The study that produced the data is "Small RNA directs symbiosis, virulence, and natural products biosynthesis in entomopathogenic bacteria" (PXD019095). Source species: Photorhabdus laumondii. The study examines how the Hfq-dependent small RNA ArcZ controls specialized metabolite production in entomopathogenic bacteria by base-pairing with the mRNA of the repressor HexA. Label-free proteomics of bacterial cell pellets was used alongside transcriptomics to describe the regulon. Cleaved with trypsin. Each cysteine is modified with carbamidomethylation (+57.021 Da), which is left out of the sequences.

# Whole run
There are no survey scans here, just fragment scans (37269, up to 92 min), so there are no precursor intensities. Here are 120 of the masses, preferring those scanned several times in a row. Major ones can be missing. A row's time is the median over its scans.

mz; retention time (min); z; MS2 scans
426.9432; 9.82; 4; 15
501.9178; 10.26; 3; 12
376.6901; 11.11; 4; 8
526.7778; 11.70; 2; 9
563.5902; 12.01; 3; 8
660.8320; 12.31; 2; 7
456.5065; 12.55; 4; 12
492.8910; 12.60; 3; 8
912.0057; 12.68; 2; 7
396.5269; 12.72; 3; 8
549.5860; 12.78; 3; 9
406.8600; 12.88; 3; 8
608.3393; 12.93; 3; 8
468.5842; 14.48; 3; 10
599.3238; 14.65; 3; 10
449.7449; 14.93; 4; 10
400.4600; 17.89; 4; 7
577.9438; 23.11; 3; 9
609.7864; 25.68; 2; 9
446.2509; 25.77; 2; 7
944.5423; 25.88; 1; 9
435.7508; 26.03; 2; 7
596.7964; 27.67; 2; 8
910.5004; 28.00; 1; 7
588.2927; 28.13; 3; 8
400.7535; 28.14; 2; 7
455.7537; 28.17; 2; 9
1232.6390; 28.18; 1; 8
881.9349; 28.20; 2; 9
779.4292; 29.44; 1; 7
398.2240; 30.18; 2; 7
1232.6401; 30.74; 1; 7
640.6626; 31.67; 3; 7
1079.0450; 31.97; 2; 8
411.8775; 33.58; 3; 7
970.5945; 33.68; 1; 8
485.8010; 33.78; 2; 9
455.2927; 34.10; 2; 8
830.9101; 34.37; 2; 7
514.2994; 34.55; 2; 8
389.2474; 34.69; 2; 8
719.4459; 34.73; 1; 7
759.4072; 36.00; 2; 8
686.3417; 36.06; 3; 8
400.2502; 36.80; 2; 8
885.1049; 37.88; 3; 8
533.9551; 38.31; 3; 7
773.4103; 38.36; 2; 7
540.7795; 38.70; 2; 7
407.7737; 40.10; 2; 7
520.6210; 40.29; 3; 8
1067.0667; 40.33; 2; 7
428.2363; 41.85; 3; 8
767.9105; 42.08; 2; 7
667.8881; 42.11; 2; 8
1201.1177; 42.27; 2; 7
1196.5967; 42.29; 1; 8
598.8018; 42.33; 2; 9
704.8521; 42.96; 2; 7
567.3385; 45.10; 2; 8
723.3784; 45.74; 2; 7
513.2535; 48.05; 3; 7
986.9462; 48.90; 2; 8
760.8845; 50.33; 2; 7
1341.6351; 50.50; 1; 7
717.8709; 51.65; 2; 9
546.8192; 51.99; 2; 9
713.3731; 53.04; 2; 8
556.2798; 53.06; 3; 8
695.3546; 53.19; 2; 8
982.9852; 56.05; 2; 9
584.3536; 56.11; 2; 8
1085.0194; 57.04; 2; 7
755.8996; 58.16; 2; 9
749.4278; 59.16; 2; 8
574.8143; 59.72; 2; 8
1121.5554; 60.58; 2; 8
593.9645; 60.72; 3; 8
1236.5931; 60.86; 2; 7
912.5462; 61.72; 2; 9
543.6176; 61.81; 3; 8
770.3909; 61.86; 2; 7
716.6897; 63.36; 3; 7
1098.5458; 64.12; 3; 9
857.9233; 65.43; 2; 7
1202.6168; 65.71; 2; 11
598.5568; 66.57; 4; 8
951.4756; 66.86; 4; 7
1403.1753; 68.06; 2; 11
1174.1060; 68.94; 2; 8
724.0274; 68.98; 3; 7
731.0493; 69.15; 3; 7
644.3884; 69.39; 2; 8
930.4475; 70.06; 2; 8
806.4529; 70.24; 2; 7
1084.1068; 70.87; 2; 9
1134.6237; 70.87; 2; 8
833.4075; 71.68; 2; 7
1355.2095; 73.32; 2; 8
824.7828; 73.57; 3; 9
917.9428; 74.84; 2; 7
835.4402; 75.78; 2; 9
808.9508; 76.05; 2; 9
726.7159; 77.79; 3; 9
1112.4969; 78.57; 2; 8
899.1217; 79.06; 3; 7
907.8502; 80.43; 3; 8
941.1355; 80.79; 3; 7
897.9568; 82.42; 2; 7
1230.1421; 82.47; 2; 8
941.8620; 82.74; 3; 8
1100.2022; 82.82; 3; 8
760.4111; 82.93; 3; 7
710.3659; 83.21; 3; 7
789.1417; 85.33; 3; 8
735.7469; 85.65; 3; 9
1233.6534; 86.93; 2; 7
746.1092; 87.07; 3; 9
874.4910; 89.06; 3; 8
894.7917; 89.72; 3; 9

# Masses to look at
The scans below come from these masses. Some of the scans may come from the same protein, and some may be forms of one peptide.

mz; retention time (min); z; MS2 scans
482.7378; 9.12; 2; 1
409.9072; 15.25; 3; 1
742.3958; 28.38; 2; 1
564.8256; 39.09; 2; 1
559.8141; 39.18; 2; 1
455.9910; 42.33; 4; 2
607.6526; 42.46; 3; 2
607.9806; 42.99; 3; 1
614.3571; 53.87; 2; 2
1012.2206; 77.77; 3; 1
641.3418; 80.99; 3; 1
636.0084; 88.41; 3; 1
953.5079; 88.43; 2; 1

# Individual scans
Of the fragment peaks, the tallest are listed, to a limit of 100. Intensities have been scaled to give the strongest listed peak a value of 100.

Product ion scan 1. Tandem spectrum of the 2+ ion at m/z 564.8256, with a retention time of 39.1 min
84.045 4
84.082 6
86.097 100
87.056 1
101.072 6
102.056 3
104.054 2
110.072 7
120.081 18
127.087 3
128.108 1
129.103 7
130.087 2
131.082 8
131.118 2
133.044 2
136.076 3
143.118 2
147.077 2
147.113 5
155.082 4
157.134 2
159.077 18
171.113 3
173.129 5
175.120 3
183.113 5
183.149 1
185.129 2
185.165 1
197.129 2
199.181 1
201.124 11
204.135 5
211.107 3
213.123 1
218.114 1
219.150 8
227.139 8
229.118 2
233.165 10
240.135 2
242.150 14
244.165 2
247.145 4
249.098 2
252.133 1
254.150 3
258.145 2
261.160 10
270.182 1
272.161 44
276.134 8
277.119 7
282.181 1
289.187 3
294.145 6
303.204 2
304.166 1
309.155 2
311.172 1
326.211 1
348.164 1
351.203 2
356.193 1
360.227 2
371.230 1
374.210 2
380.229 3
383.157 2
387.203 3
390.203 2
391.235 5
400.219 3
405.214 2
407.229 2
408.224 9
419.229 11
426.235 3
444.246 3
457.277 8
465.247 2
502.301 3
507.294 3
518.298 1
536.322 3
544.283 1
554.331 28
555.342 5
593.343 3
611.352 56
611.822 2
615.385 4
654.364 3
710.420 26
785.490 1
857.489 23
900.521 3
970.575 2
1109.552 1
Peak labels:
m/z 86.097: immonium L/I
m/z 611.352: y7
m/z 272.161: b3
m/z 554.331: y6
m/z 710.420: y8
m/z 857.489: y9
m/z 159.077: b2
m/z 120.081: immonium F
m/z 419.229: b4
m/z 261.160: internal IF
m/z 233.165: internal IF-CO
m/z 408.224: internal PPGVG
m/z 131.082: a2
m/z 457.277: y5
m/z 219.150: internal FV-CO
m/z 129.103: y1-H2O
m/z 84.082: immonium K-NH3
m/z 204.135: y2
m/z 147.113: y1
m/z 555.342: y6 iso1
m/z 391.235: a4
m/z 247.145: internal FV
m/z 155.082: internal GP
m/z 127.087: internal GP-CO
m/z 254.150: b3-H2O
m/z 654.364: b7-H2O
m/z 130.087: y1-NH3
m/z 351.203: internal VGPP
m/z 157.134: internal AI-CO
m/z 185.129: internal AI
m/z 309.155: internal GPPG
m/z 244.165: a3
m/z 360.227: y4
m/z 303.204: y3
m/z 970.575: y10
m/z 518.298: b5
m/z 304.166: internal FVG
m/z 252.133: internal GPP
m/z 311.172: internal PGVG
Proposed peptide: SAIFVGPPGVGK
Match confidence: 99%
Could also be: -

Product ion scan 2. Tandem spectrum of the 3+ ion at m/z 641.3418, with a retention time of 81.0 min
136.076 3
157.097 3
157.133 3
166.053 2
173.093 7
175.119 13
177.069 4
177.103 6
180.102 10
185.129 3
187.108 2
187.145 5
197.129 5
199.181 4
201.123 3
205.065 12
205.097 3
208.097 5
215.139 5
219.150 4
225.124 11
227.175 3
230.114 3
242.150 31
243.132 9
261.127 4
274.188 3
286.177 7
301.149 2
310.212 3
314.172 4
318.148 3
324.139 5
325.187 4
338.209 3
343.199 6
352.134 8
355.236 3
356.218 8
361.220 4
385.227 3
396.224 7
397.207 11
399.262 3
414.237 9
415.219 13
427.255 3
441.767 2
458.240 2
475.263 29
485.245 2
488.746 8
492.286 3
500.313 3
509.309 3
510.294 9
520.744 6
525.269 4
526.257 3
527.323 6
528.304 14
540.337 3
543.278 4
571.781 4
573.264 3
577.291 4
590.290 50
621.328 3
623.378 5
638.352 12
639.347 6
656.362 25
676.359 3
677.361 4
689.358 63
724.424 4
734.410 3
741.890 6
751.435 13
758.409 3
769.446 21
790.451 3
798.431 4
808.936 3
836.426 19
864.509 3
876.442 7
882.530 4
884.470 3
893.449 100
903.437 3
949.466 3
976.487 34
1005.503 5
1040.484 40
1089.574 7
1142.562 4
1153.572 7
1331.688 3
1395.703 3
Peak labels:
m/z 893.449: y8
m/z 689.358: y6
m/z 590.290: y5
m/z 1040.484: y9
m/z 976.487: y9-CH4SO
m/z 242.150: b2
m/z 475.263: y4
m/z 656.362: b6
m/z 769.446: b7
m/z 836.426: y7
m/z 175.119: y1
m/z 415.219: internal TAIE
m/z 751.435: b7-H2O
m/z 205.065: internal M(+15.99)G
m/z 638.352: b6-H2O
m/z 225.124: b2-NH3
m/z 397.207: b4-NH3
m/z 510.294: b5-NH3
m/z 243.132: internal IE
m/z 414.237: b4
m/z 352.134: internal M(+15.99)GF
m/z 488.746: y9-CH4SO++
m/z 356.218: internal IEL
m/z 173.093: internal TA
m/z 396.224: b4-H2O
m/z 1153.572: y10
m/z 286.177: internal TAI
m/z 1089.574: y10-CH4SO
m/z 343.199: b3
m/z 527.323: b5
m/z 177.103: internal GF-CO
m/z 520.744: y9++
m/z 639.347: b6-H2O iso1
m/z 215.139: internal IE-CO
m/z 177.069: internal M(+15.99)G-CO
m/z 314.172: internal AIE
m/z 261.127: internal IM(+15.99)
m/z 577.291: y10++
m/z 325.187: b3-H2O
m/z 882.530: b8
m/z 199.181: internal LI-CO
m/z 361.220: y3
m/z 427.255: internal AIEL
m/z 338.209: internal IEL-H2O
m/z 318.148: internal IM(+15.99)G
m/z 205.097: internal GF
m/z 274.188: y2
m/z 227.175: internal LI
m/z 230.114: internal QT
m/z 157.133: internal AI-CO
m/z 1395.703: y12
m/z 185.129: internal AI
m/z 1331.688: y12-CH4SO
m/z 573.264: y5-NH3
m/z 509.309: b5-H2O
m/z 458.240: y4-NH3
m/z 187.108: internal SV
m/z 301.149: internal QTA
Proposed peptide: LQTAIELIM(+15.99)GFVDNSVR
Match confidence: 99%
Could also be: -

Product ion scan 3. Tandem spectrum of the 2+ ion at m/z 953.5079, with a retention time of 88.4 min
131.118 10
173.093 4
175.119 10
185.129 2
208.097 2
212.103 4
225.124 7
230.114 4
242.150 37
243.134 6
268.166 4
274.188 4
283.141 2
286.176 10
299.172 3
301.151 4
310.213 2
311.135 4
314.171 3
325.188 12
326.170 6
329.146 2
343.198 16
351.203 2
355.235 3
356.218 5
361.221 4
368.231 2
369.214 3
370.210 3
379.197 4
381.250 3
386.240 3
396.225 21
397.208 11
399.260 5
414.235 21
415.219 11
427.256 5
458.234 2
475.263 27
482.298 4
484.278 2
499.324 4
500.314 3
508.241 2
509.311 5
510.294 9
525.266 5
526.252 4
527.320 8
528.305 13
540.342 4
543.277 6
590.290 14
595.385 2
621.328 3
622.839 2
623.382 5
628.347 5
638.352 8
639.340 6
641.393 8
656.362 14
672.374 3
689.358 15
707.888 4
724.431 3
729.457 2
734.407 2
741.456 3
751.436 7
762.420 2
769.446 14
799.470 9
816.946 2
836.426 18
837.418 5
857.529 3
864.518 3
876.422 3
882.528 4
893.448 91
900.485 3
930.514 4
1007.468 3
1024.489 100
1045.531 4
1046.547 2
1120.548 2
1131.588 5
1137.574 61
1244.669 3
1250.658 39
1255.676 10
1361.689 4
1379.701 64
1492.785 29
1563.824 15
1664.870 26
Against scan 2, the neutral mass is about 16.00 Da lighter. The peaks in common include scan 2's y1, y2, y3, y4, y5, y6, y7 and y8. Shifted by that mass: scan 2's y9 to 1024.489, y10 to 1137.574, y12 to 1379.701.
Peak labels:
m/z 1024.489: y9
m/z 893.448: y8
m/z 1379.701: y12
m/z 1137.574: y10
m/z 1250.658: y11
m/z 242.150: b2
m/z 1492.785: y13
m/z 475.263: y4
m/z 1664.870: y15
m/z 396.225: b4-H2O
m/z 414.235: b4
m/z 836.426: y7
m/z 343.198: b3
m/z 689.358: y6
m/z 1563.824: y14
m/z 769.446: b7
m/z 590.290: y5
m/z 656.362: b6
m/z 325.188: b3-H2O
m/z 397.208: b4-NH3
m/z 415.219: internal TAIE
m/z 286.176: internal TAI
m/z 175.119: y1
m/z 510.294: b5-NH3
m/z 527.320: b5
m/z 638.352: b6-H2O
m/z 751.436: b7-H2O
m/z 225.124: b2-NH3
m/z 326.170: b3-NH3
m/z 243.134: internal IE
m/z 639.340: b6-NH3
m/z 427.256: internal AIEL
m/z 509.311: b5-H2O
m/z 356.218: internal IEL
m/z 837.418: y7 iso1
m/z 882.528: b8
m/z 499.324: a5
m/z 173.093: internal TA
m/z 1361.689: y12-H2O
m/z 361.221: y3
m/z 230.114: internal QT
m/z 268.166: internal TAI-H2O
m/z 212.103: internal QT-H2O
m/z 301.151: internal QTA
m/z 274.188: y2
m/z 864.518: b8-H2O
m/z 314.171: internal AIE
m/z 386.240: a4
m/z 1007.468: y9-NH3
m/z 741.456: a7
m/z 876.422: y8-NH3
m/z 1120.548: y10-NH3
m/z 185.129: internal AI
m/z 283.141: internal QTA-H2O
m/z 329.146: internal VDN
m/z 458.234: y4-NH3
Proposed peptide: LQTAIELIMGFVDNSVR
Match confidence: 99%
Could also be: -

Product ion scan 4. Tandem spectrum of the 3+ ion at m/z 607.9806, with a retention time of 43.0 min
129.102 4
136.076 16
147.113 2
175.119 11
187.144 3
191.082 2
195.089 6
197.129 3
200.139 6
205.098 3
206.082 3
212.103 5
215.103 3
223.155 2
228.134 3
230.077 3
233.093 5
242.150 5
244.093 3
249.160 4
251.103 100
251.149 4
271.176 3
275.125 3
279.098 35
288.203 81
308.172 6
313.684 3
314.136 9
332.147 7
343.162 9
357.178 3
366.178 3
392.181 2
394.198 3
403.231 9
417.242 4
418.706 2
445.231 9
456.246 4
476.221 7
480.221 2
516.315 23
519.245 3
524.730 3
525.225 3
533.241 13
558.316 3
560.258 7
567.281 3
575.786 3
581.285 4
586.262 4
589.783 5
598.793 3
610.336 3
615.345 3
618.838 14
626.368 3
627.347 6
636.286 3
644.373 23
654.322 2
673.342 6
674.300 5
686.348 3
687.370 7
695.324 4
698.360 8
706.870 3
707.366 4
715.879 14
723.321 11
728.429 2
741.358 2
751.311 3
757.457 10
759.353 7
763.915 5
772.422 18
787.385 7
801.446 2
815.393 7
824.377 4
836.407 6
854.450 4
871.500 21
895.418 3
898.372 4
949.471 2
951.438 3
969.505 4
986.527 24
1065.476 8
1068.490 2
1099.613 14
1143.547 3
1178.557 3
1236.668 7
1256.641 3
Peak labels:
m/z 251.103: a2
m/z 288.203: y2
m/z 279.098: b2
m/z 986.527: y8
m/z 644.373: y5
m/z 516.315: y4
m/z 871.500: y7
m/z 772.422: y13++
m/z 136.076: immonium Y
m/z 618.838: y10++
m/z 1099.613: y9
m/z 715.879: y12++
m/z 533.241: b9++
m/z 723.321: b6
m/z 175.119: y1
m/z 757.457: y6
m/z 445.231: internal IGHH
m/z 403.231: y3
m/z 343.162: internal LN(+0.98)N
m/z 1065.476: b9
m/z 759.353: b13-NH3++
m/z 332.147: internal GHH
m/z 1236.668: y10
m/z 687.370: y11++
m/z 476.221: b8++
m/z 627.347: y5-NH3
m/z 200.139: internal NL-CO
m/z 308.172: internal IGH
m/z 836.407: b7
m/z 195.089: internal GH
m/z 763.915: y13-NH3++
m/z 242.150: internal LQ
m/z 589.783: b10++
m/z 707.366: y12-NH3++
m/z 695.324: a6
m/z 251.149: internal HL
m/z 969.505: y8-NH3
m/z 586.262: b5
m/z 456.246: internal LN(+0.98)NL
m/z 228.134: internal NL
m/z 275.125: internal HH
m/z 313.684: y5-H2O++
m/z 524.730: b9-NH3++
m/z 525.225: b9-NH3++ iso1
m/z 1178.557: b10
m/z 230.077: internal N(+0.98)N
m/z 706.870: y12-H2O++
m/z 366.178: internal HLN(+0.98)
m/z 271.176: y2-NH3
m/z 951.438: b8
m/z 626.368: y5-H2O
m/z 357.178: internal QLD
m/z 223.155: internal HL-CO
m/z 392.181: b3
m/z 480.221: internal HLN(+0.98)N
m/z 418.706: b7++
Proposed peptide: DYIGHHLN(+0.98)NLQLDLR
Match confidence: 99%
Could also be: -

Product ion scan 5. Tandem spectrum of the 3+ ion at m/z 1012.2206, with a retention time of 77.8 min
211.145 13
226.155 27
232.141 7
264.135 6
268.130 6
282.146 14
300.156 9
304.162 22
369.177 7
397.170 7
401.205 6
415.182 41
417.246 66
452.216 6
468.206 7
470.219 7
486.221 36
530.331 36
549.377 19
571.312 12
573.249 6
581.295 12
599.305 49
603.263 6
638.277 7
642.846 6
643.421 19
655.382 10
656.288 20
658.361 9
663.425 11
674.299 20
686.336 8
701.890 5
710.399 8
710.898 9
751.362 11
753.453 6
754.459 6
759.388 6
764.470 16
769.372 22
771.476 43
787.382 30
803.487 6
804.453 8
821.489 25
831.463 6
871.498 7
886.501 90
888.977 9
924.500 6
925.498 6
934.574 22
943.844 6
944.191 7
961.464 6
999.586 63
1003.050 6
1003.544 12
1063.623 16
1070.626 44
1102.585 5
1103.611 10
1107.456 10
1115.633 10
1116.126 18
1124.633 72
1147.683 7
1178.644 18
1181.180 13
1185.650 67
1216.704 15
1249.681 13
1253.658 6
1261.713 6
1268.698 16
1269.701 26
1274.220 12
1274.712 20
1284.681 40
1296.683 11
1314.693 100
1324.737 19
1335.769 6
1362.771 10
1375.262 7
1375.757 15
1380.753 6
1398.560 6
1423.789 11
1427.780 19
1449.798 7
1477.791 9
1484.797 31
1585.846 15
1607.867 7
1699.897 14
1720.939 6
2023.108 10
Peak labels:
m/z 1314.693: y11
m/z 886.501: y7
m/z 1124.633: y20++
m/z 1185.650: y10
m/z 417.246: y3
m/z 999.586: y8
m/z 599.305: internal PTTDAI
m/z 1070.626: y9
m/z 771.476: y6
m/z 415.182: internal PTTD
m/z 530.331: y4
m/z 486.221: internal PTTDA
m/z 1484.797: y13
m/z 787.382: b8
m/z 226.155: internal PK
m/z 304.162: y2
m/z 769.372: b8-H2O
m/z 1274.712: y23++ iso1
m/z 656.288: b7-H2O
m/z 674.299: b7
m/z 549.377: internal PKPLL
m/z 1427.780: y12
m/z 643.421: y5
m/z 1324.737: y24++
m/z 1116.126: y20-NH3++
m/z 1216.704: y22++
m/z 1585.846: y14
m/z 1375.757: y25++ iso1
m/z 1699.897: y15
m/z 282.146: internal PTT-H2O
m/z 211.145: internal IP
m/z 1181.180: y21++
m/z 1003.544: y18-NH3++
m/z 1274.220: y23++
m/z 663.425: internal PKPLLN
m/z 1296.683: y11-H2O
m/z 1423.789: y26++
m/z 1115.633: y20-H2O++
m/z 2023.108: y18
m/z 300.156: internal PTT
m/z 369.177: b4-H2O
m/z 1375.262: y25++
m/z 1449.798: b14
m/z 470.219: b5-H2O
m/z 1607.867: b16
m/z 401.205: internal TDAI
m/z 925.498: b18++
m/z 1720.939: b17
m/z 268.130: b3-H2O
m/z 1003.050: y18-H2O++
m/z 1335.769: b13
m/z 759.388: a8
m/z 753.453: y6-H2O
m/z 603.263: b6
Proposed peptide: TSPTTDAIPKPLLNTGIEDALDQLILER
Match confidence: 99%
Could also be: -

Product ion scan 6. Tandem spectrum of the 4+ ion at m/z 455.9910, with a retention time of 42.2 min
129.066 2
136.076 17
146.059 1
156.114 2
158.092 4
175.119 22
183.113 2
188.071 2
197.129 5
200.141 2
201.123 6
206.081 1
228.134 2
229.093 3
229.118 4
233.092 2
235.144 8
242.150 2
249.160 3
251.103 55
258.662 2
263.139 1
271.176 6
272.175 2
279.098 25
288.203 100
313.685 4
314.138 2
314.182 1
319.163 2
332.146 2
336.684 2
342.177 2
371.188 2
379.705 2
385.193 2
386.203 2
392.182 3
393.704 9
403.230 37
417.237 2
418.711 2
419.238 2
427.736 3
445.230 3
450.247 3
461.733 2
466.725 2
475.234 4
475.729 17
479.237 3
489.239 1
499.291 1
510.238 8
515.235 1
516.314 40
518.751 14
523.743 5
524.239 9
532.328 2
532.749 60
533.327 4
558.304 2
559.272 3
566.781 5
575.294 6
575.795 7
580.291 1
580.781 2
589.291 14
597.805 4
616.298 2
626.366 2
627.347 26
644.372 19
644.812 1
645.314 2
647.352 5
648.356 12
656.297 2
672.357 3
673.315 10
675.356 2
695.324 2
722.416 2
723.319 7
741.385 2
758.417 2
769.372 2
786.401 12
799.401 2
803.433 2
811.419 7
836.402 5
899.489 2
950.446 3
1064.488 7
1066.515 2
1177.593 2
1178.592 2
Compared with scan 4, this peptide measures about 0.99 Da lighter. The peaks in common include scan 4's b6, b7, b7++, y1, y2, y3, y4 and y5. Moved by the same mass, divided by the ion's charge: scan 4's b8 to 950.446, b8++ to 475.729, b9 to 1064.488, b9++ to 532.749, b10++ to 589.291.
Peak labels:
m/z 288.203: y2
m/z 532.749: b9++
m/z 251.103: a2
m/z 516.314: y4
m/z 403.230: y3
m/z 627.347: y5-NH3
m/z 279.098: b2
m/z 175.119: y1
m/z 644.372: y5
m/z 475.729: b8++
m/z 136.076: immonium Y
m/z 589.291: b10++
m/z 524.239: b9-NH3++
m/z 723.319: b6
m/z 1064.488: b9
m/z 271.176: y2-NH3
m/z 201.123: internal LD-CO
m/z 836.402: b7
m/z 523.743: b9-H2O++
m/z 158.092: y1-NH3
m/z 229.118: internal LD
m/z 313.685: y5-H2O++
m/z 479.237: internal HLNN
m/z 950.446: b8
m/z 445.230: internal IGHH
m/z 427.736: y7-NH3++
m/z 229.093: internal NN
m/z 392.182: b3
m/z 695.324: a6
m/z 580.781: b10-NH3++
m/z 332.146: internal GHH
m/z 258.662: y4++
m/z 342.177: internal LNN
m/z 200.141: internal LN-CO
m/z 228.134: internal LN
m/z 386.203: y3-NH3
m/z 645.314: b11-NH3++ iso1
m/z 466.725: b8-H2O++
m/z 418.711: b7++
m/z 242.150: internal LQ
m/z 626.366: y5-H2O
m/z 272.175: y2-NH3 iso1
m/z 580.291: b10-H2O++
m/z 499.291: y4-NH3
m/z 314.182: y5-H2O++ iso1
m/z 644.812: b11-NH3++
Proposed peptide: DYIGHHLNNLQLDLR
Match confidence: 99%
Could also be: -

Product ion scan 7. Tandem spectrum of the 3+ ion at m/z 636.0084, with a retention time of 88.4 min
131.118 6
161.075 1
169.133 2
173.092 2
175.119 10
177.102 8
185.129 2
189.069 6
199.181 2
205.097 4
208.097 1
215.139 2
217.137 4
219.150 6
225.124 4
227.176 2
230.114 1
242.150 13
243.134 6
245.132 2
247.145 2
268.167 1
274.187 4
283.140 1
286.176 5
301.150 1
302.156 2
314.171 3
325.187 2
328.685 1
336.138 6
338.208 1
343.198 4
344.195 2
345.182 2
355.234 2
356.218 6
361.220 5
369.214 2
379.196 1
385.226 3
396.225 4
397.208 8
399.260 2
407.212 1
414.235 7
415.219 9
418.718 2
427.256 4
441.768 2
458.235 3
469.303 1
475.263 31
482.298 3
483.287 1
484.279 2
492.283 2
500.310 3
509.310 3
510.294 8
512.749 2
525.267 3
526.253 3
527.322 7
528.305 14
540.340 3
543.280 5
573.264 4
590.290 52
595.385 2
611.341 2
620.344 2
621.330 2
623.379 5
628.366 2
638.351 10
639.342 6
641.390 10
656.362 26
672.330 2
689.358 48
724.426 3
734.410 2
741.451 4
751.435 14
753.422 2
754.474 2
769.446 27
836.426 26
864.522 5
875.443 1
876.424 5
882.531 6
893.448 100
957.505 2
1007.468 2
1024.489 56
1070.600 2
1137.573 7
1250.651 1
The same neutral mass as scan 3, in a different charge state and at about the same time. The peaks in common include scan 3's y4, y5, y6, y7, y8, y9, y10 and y11.
Peak labels:
m/z 893.448: y8
m/z 1024.489: y9
m/z 590.290: y5
m/z 689.358: y6
m/z 475.263: y4
m/z 769.446: b7
m/z 656.362: b6
m/z 836.426: y7
m/z 751.435: b7-H2O
m/z 242.150: b2
m/z 175.119: y1
m/z 638.351: b6-H2O
m/z 415.219: internal TAIE
m/z 510.294: b5-NH3
m/z 177.102: internal GF-CO
m/z 397.208: b4-NH3
m/z 527.322: b5
m/z 414.235: b4
m/z 1137.573: y10
m/z 356.218: internal IEL
m/z 189.069: internal MG
m/z 882.531: b8
m/z 243.134: internal IE
m/z 336.138: internal MGF
m/z 219.150: internal FV-CO
m/z 864.522: b8-H2O
m/z 876.424: y8-NH3
m/z 361.220: y3
m/z 286.176: internal TAI
m/z 427.256: internal AIEL
m/z 225.124: b2-NH3
m/z 205.097: internal GF
m/z 396.225: b4-H2O
m/z 217.137: internal IM-CO
m/z 741.451: a7
m/z 343.198: b3
m/z 274.187: y2
m/z 573.264: y5-NH3
m/z 458.235: y4-NH3
m/z 314.171: internal AIE
m/z 509.310: b5-H2O
m/z 247.145: internal FV
m/z 325.187: b3-H2O
m/z 628.366: a6
m/z 173.092: internal TA
m/z 418.718: y7++
m/z 1007.468: y9-NH3
m/z 672.330: y6-NH3
m/z 345.182: y6++
m/z 199.181: internal LI-CO
m/z 512.749: y9++
m/z 215.139: internal IE-CO
m/z 302.156: internal IMG
m/z 1070.600: b10
m/z 245.132: internal IM
m/z 227.176: internal LI
m/z 185.129: internal AI
m/z 344.195: y3-NH3
m/z 230.114: internal QT
m/z 301.150: internal QTA
m/z 469.303: internal IELI
m/z 1250.651: y11
m/z 283.140: internal QTA-H2O
m/z 268.167: internal TAI-H2O
m/z 875.443: y8-H2O
m/z 338.208: internal IEL-H2O
m/z 161.075: internal MG-CO
Proposed peptide: LQTAIELIMGFVDNSVR
Match confidence: 99%
Could also be: -

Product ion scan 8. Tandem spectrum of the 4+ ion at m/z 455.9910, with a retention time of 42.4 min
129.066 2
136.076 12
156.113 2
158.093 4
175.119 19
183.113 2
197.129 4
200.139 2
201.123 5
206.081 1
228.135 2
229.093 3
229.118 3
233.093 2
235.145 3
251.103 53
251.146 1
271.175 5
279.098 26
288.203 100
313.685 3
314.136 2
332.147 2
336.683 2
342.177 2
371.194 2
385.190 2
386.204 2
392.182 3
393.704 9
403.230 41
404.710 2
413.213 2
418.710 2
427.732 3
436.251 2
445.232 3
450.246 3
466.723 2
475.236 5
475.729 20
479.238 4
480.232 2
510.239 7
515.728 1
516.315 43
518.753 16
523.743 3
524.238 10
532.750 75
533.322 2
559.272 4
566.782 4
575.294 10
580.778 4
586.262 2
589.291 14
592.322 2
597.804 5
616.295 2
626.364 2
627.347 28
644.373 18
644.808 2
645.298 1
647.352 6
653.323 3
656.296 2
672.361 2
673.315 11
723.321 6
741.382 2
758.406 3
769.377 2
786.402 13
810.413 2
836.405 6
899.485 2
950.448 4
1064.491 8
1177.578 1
The same precursor as scan 6 and at about the same time. Shared peaks include scan 6's b9, b9++, b10++, y1, y2, y3, y4 and y5.
Peak labels:
m/z 288.203: y2
m/z 532.750: b9++
m/z 251.103: a2
m/z 516.315: y4
m/z 403.230: y3
m/z 627.347: y5-NH3
m/z 279.098: b2
m/z 475.729: b8++
m/z 175.119: y1
m/z 644.373: y5
m/z 589.291: b10++
m/z 136.076: immonium Y
m/z 524.238: b9-NH3++
m/z 1064.491: b9
m/z 723.321: b6
m/z 836.405: b7
m/z 271.175: y2-NH3
m/z 201.123: internal LD-CO
m/z 950.448: b8
m/z 580.778: b10-NH3++
m/z 479.238: internal HLNN
m/z 158.093: y1-NH3
m/z 445.232: internal IGHH
m/z 229.118: internal LD
m/z 523.743: b9-H2O++
m/z 313.685: y5-H2O++
m/z 229.093: internal NN
m/z 653.323: b11++
m/z 392.182: b3
m/z 332.147: internal GHH
m/z 626.364: y5-H2O
m/z 644.808: b11-NH3++
m/z 466.723: b8-H2O++
m/z 228.135: internal LN
m/z 342.177: internal LNN
m/z 586.262: b5
m/z 386.204: y3-NH3
m/z 200.139: internal LN-CO
m/z 436.251: y7++
m/z 418.710: b7++
m/z 251.146: internal HL
m/z 1177.578: b10
Proposed peptide: DYIGHHLNNLQLDLR
Match confidence: 99%
Could also be: -

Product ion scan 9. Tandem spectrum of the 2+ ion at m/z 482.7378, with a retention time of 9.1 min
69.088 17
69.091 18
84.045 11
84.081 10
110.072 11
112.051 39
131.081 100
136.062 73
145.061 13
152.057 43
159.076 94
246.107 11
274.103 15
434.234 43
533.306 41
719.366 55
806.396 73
Peak labels:
m/z 131.081: a2
m/z 159.076: b2
m/z 806.396: y8
m/z 719.366: y7
m/z 434.234: y4
m/z 533.306: y5
m/z 274.103: internal SGE
m/z 145.061: internal SG
m/z 246.107: b3
m/z 84.045: immonium E-H2O
Proposed peptide: SASGEVSTAR
Match confidence: 90%
Could also be: -

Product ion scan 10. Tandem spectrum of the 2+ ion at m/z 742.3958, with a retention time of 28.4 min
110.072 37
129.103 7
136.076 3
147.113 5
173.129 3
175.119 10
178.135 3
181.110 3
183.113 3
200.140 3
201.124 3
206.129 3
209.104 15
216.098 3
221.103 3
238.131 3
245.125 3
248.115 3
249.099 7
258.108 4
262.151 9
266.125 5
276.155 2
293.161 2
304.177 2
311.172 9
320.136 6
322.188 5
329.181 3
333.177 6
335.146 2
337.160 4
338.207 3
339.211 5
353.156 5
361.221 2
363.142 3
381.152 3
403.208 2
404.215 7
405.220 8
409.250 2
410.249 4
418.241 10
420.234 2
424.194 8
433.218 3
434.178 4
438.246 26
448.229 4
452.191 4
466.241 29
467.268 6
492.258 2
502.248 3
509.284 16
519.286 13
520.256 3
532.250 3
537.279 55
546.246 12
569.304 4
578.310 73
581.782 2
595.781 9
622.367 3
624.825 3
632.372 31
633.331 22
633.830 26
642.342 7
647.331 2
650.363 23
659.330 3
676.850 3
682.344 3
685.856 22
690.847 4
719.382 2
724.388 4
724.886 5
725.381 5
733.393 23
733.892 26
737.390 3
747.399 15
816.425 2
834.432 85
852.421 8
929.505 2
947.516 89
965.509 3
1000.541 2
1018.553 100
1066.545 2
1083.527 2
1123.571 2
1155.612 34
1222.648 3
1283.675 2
Peak labels:
m/z 1018.553: y10
m/z 947.516: y9
m/z 834.432: y8
m/z 578.310: y11++
m/z 537.279: b5
m/z 110.072: immonium H
m/z 1155.612: y11
m/z 632.372: y6
m/z 466.241: b4
m/z 438.246: a4
m/z 733.892: precursor-H2O++ iso1
m/z 633.830: y12-NH3++
m/z 733.393: precursor-H2O++
m/z 650.363: b6
m/z 685.856: y13++
m/z 633.331: b6-NH3
m/z 509.284: a5
m/z 747.399: y7
m/z 209.104: internal HA
m/z 519.286: y5
m/z 175.119: y1
m/z 418.241: y4
m/z 311.172: b3-H2O
m/z 262.151: y2
m/z 852.421: b8
m/z 424.194: internal SQHA
m/z 642.342: y12++
m/z 322.188: internal HAI
m/z 353.156: internal SQH
m/z 266.125: internal QH
m/z 569.304: y11-H2O++
m/z 448.229: b4-H2O
m/z 337.160: internal QHA
m/z 676.850: y13-H2O++
m/z 329.181: b3
m/z 965.509: b9
m/z 622.367: a6
m/z 737.390: b7
m/z 183.113: b2-H2O
m/z 245.125: y2-NH3
m/z 1222.648: b12
m/z 181.110: internal HA-CO
m/z 173.129: a2
m/z 520.256: b5-NH3
m/z 238.131: internal QH-CO
m/z 201.124: b2
m/z 216.098: internal SQ
m/z 929.505: y9-H2O
m/z 1000.541: y10-H2O
m/z 816.425: y8-H2O
m/z 335.146: internal SQH-H2O
m/z 719.382: b7-H2O
m/z 1123.571: b11
m/z 1283.675: y12
m/z 361.221: y3
m/z 1066.545: b10
Proposed peptide: LSQHAISDLTGVSR
Match confidence: 99%
Could also be: -

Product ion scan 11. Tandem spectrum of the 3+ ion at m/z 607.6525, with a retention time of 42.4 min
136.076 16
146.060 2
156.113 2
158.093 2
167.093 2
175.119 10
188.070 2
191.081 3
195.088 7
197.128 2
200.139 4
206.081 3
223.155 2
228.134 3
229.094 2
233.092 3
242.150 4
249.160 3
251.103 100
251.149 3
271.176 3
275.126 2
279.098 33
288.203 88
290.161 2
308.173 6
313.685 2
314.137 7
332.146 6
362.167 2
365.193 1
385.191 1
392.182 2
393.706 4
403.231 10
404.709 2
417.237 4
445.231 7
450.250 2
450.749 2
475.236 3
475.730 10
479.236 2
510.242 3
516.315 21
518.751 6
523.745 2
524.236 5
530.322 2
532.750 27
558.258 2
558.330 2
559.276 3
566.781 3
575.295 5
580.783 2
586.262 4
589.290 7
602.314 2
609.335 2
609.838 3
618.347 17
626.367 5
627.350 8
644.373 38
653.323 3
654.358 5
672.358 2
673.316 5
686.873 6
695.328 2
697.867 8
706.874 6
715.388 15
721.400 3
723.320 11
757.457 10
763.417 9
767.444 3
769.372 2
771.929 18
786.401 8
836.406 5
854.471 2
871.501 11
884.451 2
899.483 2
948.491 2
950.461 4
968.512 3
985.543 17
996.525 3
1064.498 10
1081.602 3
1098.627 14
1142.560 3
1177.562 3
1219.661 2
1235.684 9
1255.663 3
Same neutral mass as scan 6, at another charge and at about the same time. Recurring here: that scan's b9, b9++, b10++, y1, y2, y3, y4 and y5.
Peak labels:
m/z 251.103: a2
m/z 288.203: y2
m/z 644.373: y5
m/z 279.098: b2
m/z 532.750: b9++
m/z 516.315: y4
m/z 771.929: y13++
m/z 985.543: y8
m/z 618.347: y10++
m/z 136.076: immonium Y
m/z 715.388: y12++
m/z 1098.627: y9
m/z 871.501: y7
m/z 723.320: b6
m/z 175.119: y1
m/z 757.457: y6
m/z 403.231: y3
m/z 475.730: b8++
m/z 1064.498: b9
m/z 1235.684: y10
m/z 763.417: y13-NH3++
m/z 627.350: y5-NH3
m/z 195.088: internal GH
m/z 589.290: b10++
m/z 445.231: internal IGHH
m/z 706.874: y12-NH3++
m/z 686.873: y11++
m/z 332.146: internal GHH
m/z 308.173: internal IGH
m/z 524.236: b9-NH3++
m/z 836.406: b7
m/z 626.367: y5-H2O
m/z 200.139: internal LN-CO
m/z 586.262: b5
m/z 242.150: internal LQ
m/z 251.149: internal HL
m/z 271.176: y2-NH3
m/z 609.838: y10-NH3++
m/z 653.323: b11++
m/z 1081.602: y9-NH3
m/z 968.512: y8-NH3
m/z 228.134: internal LN
m/z 695.328: a6
m/z 229.094: internal NN
m/z 392.182: b3
m/z 275.126: internal HH
m/z 479.236: internal HLNN
m/z 223.155: internal HL-CO
m/z 362.167: b6++
m/z 854.471: y7-NH3
m/z 313.685: y5-H2O++
m/z 158.093: y1-NH3
m/z 523.745: b9-H2O++
m/z 580.783: b10-NH3++
m/z 167.093: internal GH-CO
m/z 365.193: internal HLN
Proposed peptide: DYIGHHLNNLQLDLR
Match confidence: 99%
Could also be: -

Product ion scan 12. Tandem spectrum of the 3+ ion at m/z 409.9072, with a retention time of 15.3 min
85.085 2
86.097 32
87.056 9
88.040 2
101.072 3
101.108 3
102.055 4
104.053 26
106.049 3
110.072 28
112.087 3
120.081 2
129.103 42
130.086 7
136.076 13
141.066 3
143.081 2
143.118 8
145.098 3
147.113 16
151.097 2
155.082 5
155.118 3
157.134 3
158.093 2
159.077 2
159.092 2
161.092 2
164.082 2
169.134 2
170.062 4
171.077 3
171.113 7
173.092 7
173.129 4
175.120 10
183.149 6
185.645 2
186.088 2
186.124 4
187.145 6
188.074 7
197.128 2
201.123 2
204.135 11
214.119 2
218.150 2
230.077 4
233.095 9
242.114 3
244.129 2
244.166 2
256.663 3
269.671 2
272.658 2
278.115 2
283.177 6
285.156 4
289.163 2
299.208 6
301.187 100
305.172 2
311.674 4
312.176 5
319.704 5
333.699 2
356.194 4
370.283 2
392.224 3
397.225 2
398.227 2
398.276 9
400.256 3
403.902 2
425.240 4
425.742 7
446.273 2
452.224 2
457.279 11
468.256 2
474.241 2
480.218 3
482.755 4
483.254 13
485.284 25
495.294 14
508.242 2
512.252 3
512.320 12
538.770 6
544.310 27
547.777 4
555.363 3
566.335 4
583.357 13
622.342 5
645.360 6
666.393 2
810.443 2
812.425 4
Peak labels:
m/z 301.187: y3
m/z 129.103: y1-H2O
m/z 544.310: y6
m/z 147.113: y1
m/z 495.294: b5-NH3
m/z 583.357: b6
m/z 512.320: b5
m/z 204.135: y2
m/z 457.279: y5
m/z 398.276: b4
m/z 87.056: immonium N
m/z 130.086: y1-NH3
m/z 283.177: b6-H2O++
m/z 645.360: y7
m/z 299.208: b3
m/z 186.124: y2-H2O
m/z 812.425: y9-H2O
m/z 285.156: internal AVN
m/z 356.194: internal AVNA
m/z 566.335: b6-NH3
m/z 555.363: a6
m/z 256.663: b5++
m/z 101.108: a1
m/z 400.256: y4
m/z 272.658: y6++
m/z 403.902: precursor-H2O+++
m/z 810.443: b9-H2O
m/z 333.699: b7-H2O++
m/z 666.393: b7-H2O
m/z 151.097: y3++
m/z 370.283: a4
m/z 244.129: internal SGV
Proposed peptide: KVAVNATSGVPGK
Match confidence: 99%
Could also be: -

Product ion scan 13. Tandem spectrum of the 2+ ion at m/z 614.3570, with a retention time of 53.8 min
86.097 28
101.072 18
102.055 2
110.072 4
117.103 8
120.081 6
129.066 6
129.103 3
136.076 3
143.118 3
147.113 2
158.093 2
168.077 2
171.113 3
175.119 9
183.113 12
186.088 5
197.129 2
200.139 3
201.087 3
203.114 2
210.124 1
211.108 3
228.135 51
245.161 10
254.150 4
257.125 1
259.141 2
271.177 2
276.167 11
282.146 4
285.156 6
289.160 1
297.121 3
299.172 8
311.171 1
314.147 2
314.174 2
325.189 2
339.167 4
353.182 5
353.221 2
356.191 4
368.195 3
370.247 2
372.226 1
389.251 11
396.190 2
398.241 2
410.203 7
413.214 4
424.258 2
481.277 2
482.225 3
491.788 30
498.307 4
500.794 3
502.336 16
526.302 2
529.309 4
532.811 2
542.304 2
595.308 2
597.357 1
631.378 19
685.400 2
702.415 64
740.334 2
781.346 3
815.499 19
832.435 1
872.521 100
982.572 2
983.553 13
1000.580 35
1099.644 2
Peak labels:
m/z 872.521: y8
m/z 702.415: y6
m/z 228.135: b3
m/z 1000.580: y9
m/z 491.788: y9-H2O++
m/z 86.097: immonium L/I
m/z 631.378: y5
m/z 815.499: y7
m/z 101.072: a2
m/z 502.336: y4
m/z 983.553: y9-NH3
m/z 276.167: y2
m/z 389.251: y3
m/z 175.119: y1
m/z 299.172: internal AVQ
m/z 285.156: internal VQG
m/z 129.066: b2
m/z 186.088: internal QG
m/z 413.214: b5
m/z 498.307: a6
m/z 339.167: b4-NH3
m/z 356.191: b4
m/z 201.087: internal AE
m/z 143.118: internal AV-CO
m/z 200.139: a3
m/z 500.794: y9++
m/z 171.113: internal AV
m/z 982.572: y9-H2O
m/z 102.055: immonium E
m/z 396.190: b5-NH3
m/z 1099.644: y10
m/z 314.174: internal IAE
m/z 526.302: b6
m/z 158.093: y1-NH3
m/z 259.141: y2-NH3
m/z 398.241: internal VQGI
m/z 372.226: y3-NH3
m/z 210.124: b3-H2O
Proposed peptide: GAVQGIAELITR
Match confidence: 90%
Could also be: -

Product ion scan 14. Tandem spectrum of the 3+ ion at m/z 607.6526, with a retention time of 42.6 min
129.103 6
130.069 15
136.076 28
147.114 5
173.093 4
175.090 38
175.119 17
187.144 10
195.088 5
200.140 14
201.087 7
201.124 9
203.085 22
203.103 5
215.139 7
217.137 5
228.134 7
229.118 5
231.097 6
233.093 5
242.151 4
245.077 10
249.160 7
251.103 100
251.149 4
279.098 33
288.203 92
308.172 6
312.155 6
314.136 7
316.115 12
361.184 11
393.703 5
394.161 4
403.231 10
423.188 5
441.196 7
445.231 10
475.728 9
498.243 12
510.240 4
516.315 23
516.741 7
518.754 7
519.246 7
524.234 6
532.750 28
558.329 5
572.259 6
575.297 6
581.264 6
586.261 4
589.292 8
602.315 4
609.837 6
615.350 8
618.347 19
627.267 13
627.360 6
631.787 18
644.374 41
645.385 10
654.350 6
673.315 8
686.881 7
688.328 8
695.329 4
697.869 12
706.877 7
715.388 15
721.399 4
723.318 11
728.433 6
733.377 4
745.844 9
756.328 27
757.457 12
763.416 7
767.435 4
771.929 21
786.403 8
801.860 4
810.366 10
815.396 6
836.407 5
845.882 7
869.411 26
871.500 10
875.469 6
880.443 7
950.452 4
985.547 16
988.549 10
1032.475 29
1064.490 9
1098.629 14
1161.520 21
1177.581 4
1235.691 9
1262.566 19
Same precursor as scan 11 and at about the same time. Shared peaks include that scan's y7, y8, y9, y10, y10++, y11++, y12++ and y13++.
Peak labels:
m/z 251.103: a2
m/z 288.203: y2
m/z 644.374: y5
m/z 279.098: b2
m/z 532.750: b9++
m/z 136.076: immonium Y
m/z 516.315: y4
m/z 771.929: y13++
m/z 618.347: y10++
m/z 175.119: y1
m/z 985.547: y8
m/z 715.388: y12++
m/z 1098.629: y9
m/z 200.140: internal LN-CO
m/z 757.457: y6
m/z 723.318: b6
m/z 871.500: y7
m/z 645.385: y5 iso1
m/z 403.231: y3
m/z 445.231: internal IGHH
m/z 475.728: b8++
m/z 1064.490: b9
m/z 201.124: internal LD-CO
m/z 1235.691: y10
m/z 589.292: b10++
m/z 763.416: y13-NH3++
m/z 228.134: internal LN
m/z 686.881: y11++
m/z 706.877: y12-NH3++
m/z 524.234: b9-NH3++
m/z 609.837: y10-NH3++
m/z 308.172: internal IGH
m/z 195.088: internal GH
m/z 836.407: b7
m/z 229.118: internal LD
m/z 1177.581: b10
m/z 251.149: internal HL
m/z 586.261: b5
m/z 950.452: b8
m/z 242.151: internal LQ
m/z 695.329: a6
Proposed peptide: DYIGHHLNNLQLDLR
Match confidence: 99%
Could also be: -

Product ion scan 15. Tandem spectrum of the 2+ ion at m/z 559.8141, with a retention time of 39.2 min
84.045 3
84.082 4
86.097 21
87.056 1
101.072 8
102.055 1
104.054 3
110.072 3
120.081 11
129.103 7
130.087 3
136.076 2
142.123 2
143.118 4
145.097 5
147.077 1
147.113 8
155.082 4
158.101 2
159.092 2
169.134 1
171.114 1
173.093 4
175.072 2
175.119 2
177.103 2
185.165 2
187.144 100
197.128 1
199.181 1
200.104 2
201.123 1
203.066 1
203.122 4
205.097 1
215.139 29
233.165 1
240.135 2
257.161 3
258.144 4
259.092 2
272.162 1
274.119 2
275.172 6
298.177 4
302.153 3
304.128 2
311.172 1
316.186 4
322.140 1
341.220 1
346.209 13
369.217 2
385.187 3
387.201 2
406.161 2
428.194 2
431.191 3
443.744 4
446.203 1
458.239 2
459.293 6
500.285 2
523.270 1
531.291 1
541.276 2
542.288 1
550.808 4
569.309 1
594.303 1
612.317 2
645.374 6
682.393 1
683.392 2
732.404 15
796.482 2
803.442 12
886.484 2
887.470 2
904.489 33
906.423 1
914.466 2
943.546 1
Peak labels:
m/z 187.144: a2
m/z 904.489: y8
m/z 215.139: b2
m/z 86.097: immonium L/I
m/z 732.404: y6
m/z 346.209: y3
m/z 803.442: y7
m/z 147.113: y1
m/z 101.072: immonium Q
m/z 129.103: y1-H2O
m/z 645.374: y5
m/z 459.293: y4
m/z 275.172: y2
m/z 145.097: internal TA-CO
m/z 258.144: y2-NH3
m/z 84.082: immonium K-NH3
m/z 173.093: internal TA
m/z 298.177: b3-H2O
m/z 155.082: internal TA-H2O
m/z 316.186: b3
m/z 550.808: precursor-H2O++
m/z 443.744: y8-H2O++
m/z 130.087: y1-NH3
m/z 84.045: immonium Q-NH3
m/z 257.161: y2-H2O
m/z 159.092: immonium W
m/z 458.239: internal ASWL
m/z 500.285: y9-H2O++
m/z 369.217: b4-H2O
m/z 274.119: internal SW
m/z 887.470: y8-NH3
m/z 200.104: internal AQ
m/z 886.484: y8-H2O
m/z 387.201: internal SWL
m/z 446.203: internal TASW
m/z 197.128: b2-H2O
Proposed peptide: TLTASWLAQK
Match confidence: 99%
Could also be: -

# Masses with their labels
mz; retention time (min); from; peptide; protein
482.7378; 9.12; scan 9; SASGEVSTAR; atpB
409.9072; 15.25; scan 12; KVAVNATSGVPGK; atpB
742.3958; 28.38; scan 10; LSQHAISDLTGVSR; AAA family ATPase (A0A6L9JKD2)
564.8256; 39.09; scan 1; SAIFVGPPGVGK; AAA family ATPase (A0A6L9JKD2)
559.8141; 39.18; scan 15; TLTASWLAQK; AAA family ATPase (A0A6L9JKD2)
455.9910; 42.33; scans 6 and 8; DYIGHHLNNLQLDLR; atpB
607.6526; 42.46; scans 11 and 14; DYIGHHLNNLQLDLR; atpB
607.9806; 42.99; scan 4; DYIGHHLN(+0.98)NLQLDLR; atpB
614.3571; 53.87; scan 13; GAVQGIAELITR; -
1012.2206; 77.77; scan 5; TSPTTDAIPKPLLNTGIEDALDQLILER; AAA family ATPase (A0A6L9JKD2)
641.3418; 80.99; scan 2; LQTAIELIM(+15.99)GFVDNSVR; atpB
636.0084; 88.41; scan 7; LQTAIELIMGFVDNSVR; atpB
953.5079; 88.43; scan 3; LQTAIELIMGFVDNSVR; atpB

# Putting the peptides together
- Scans 1, 5, 10 and 15: 4 peptides of AAA family ATPase (GPY51_10410, A0A6L9JKD2). These scans cover residues 90-117, 133-154 and 351-364 of its 373 residues.
- Scans 2, 3, 4, 6, 7, 8, 9, 11, 12 and 14: 4 peptides of ATP synthase subunit a (atpB, Q7NA89). These scans cover residues 2-26 and 65-94 of its 274 residues.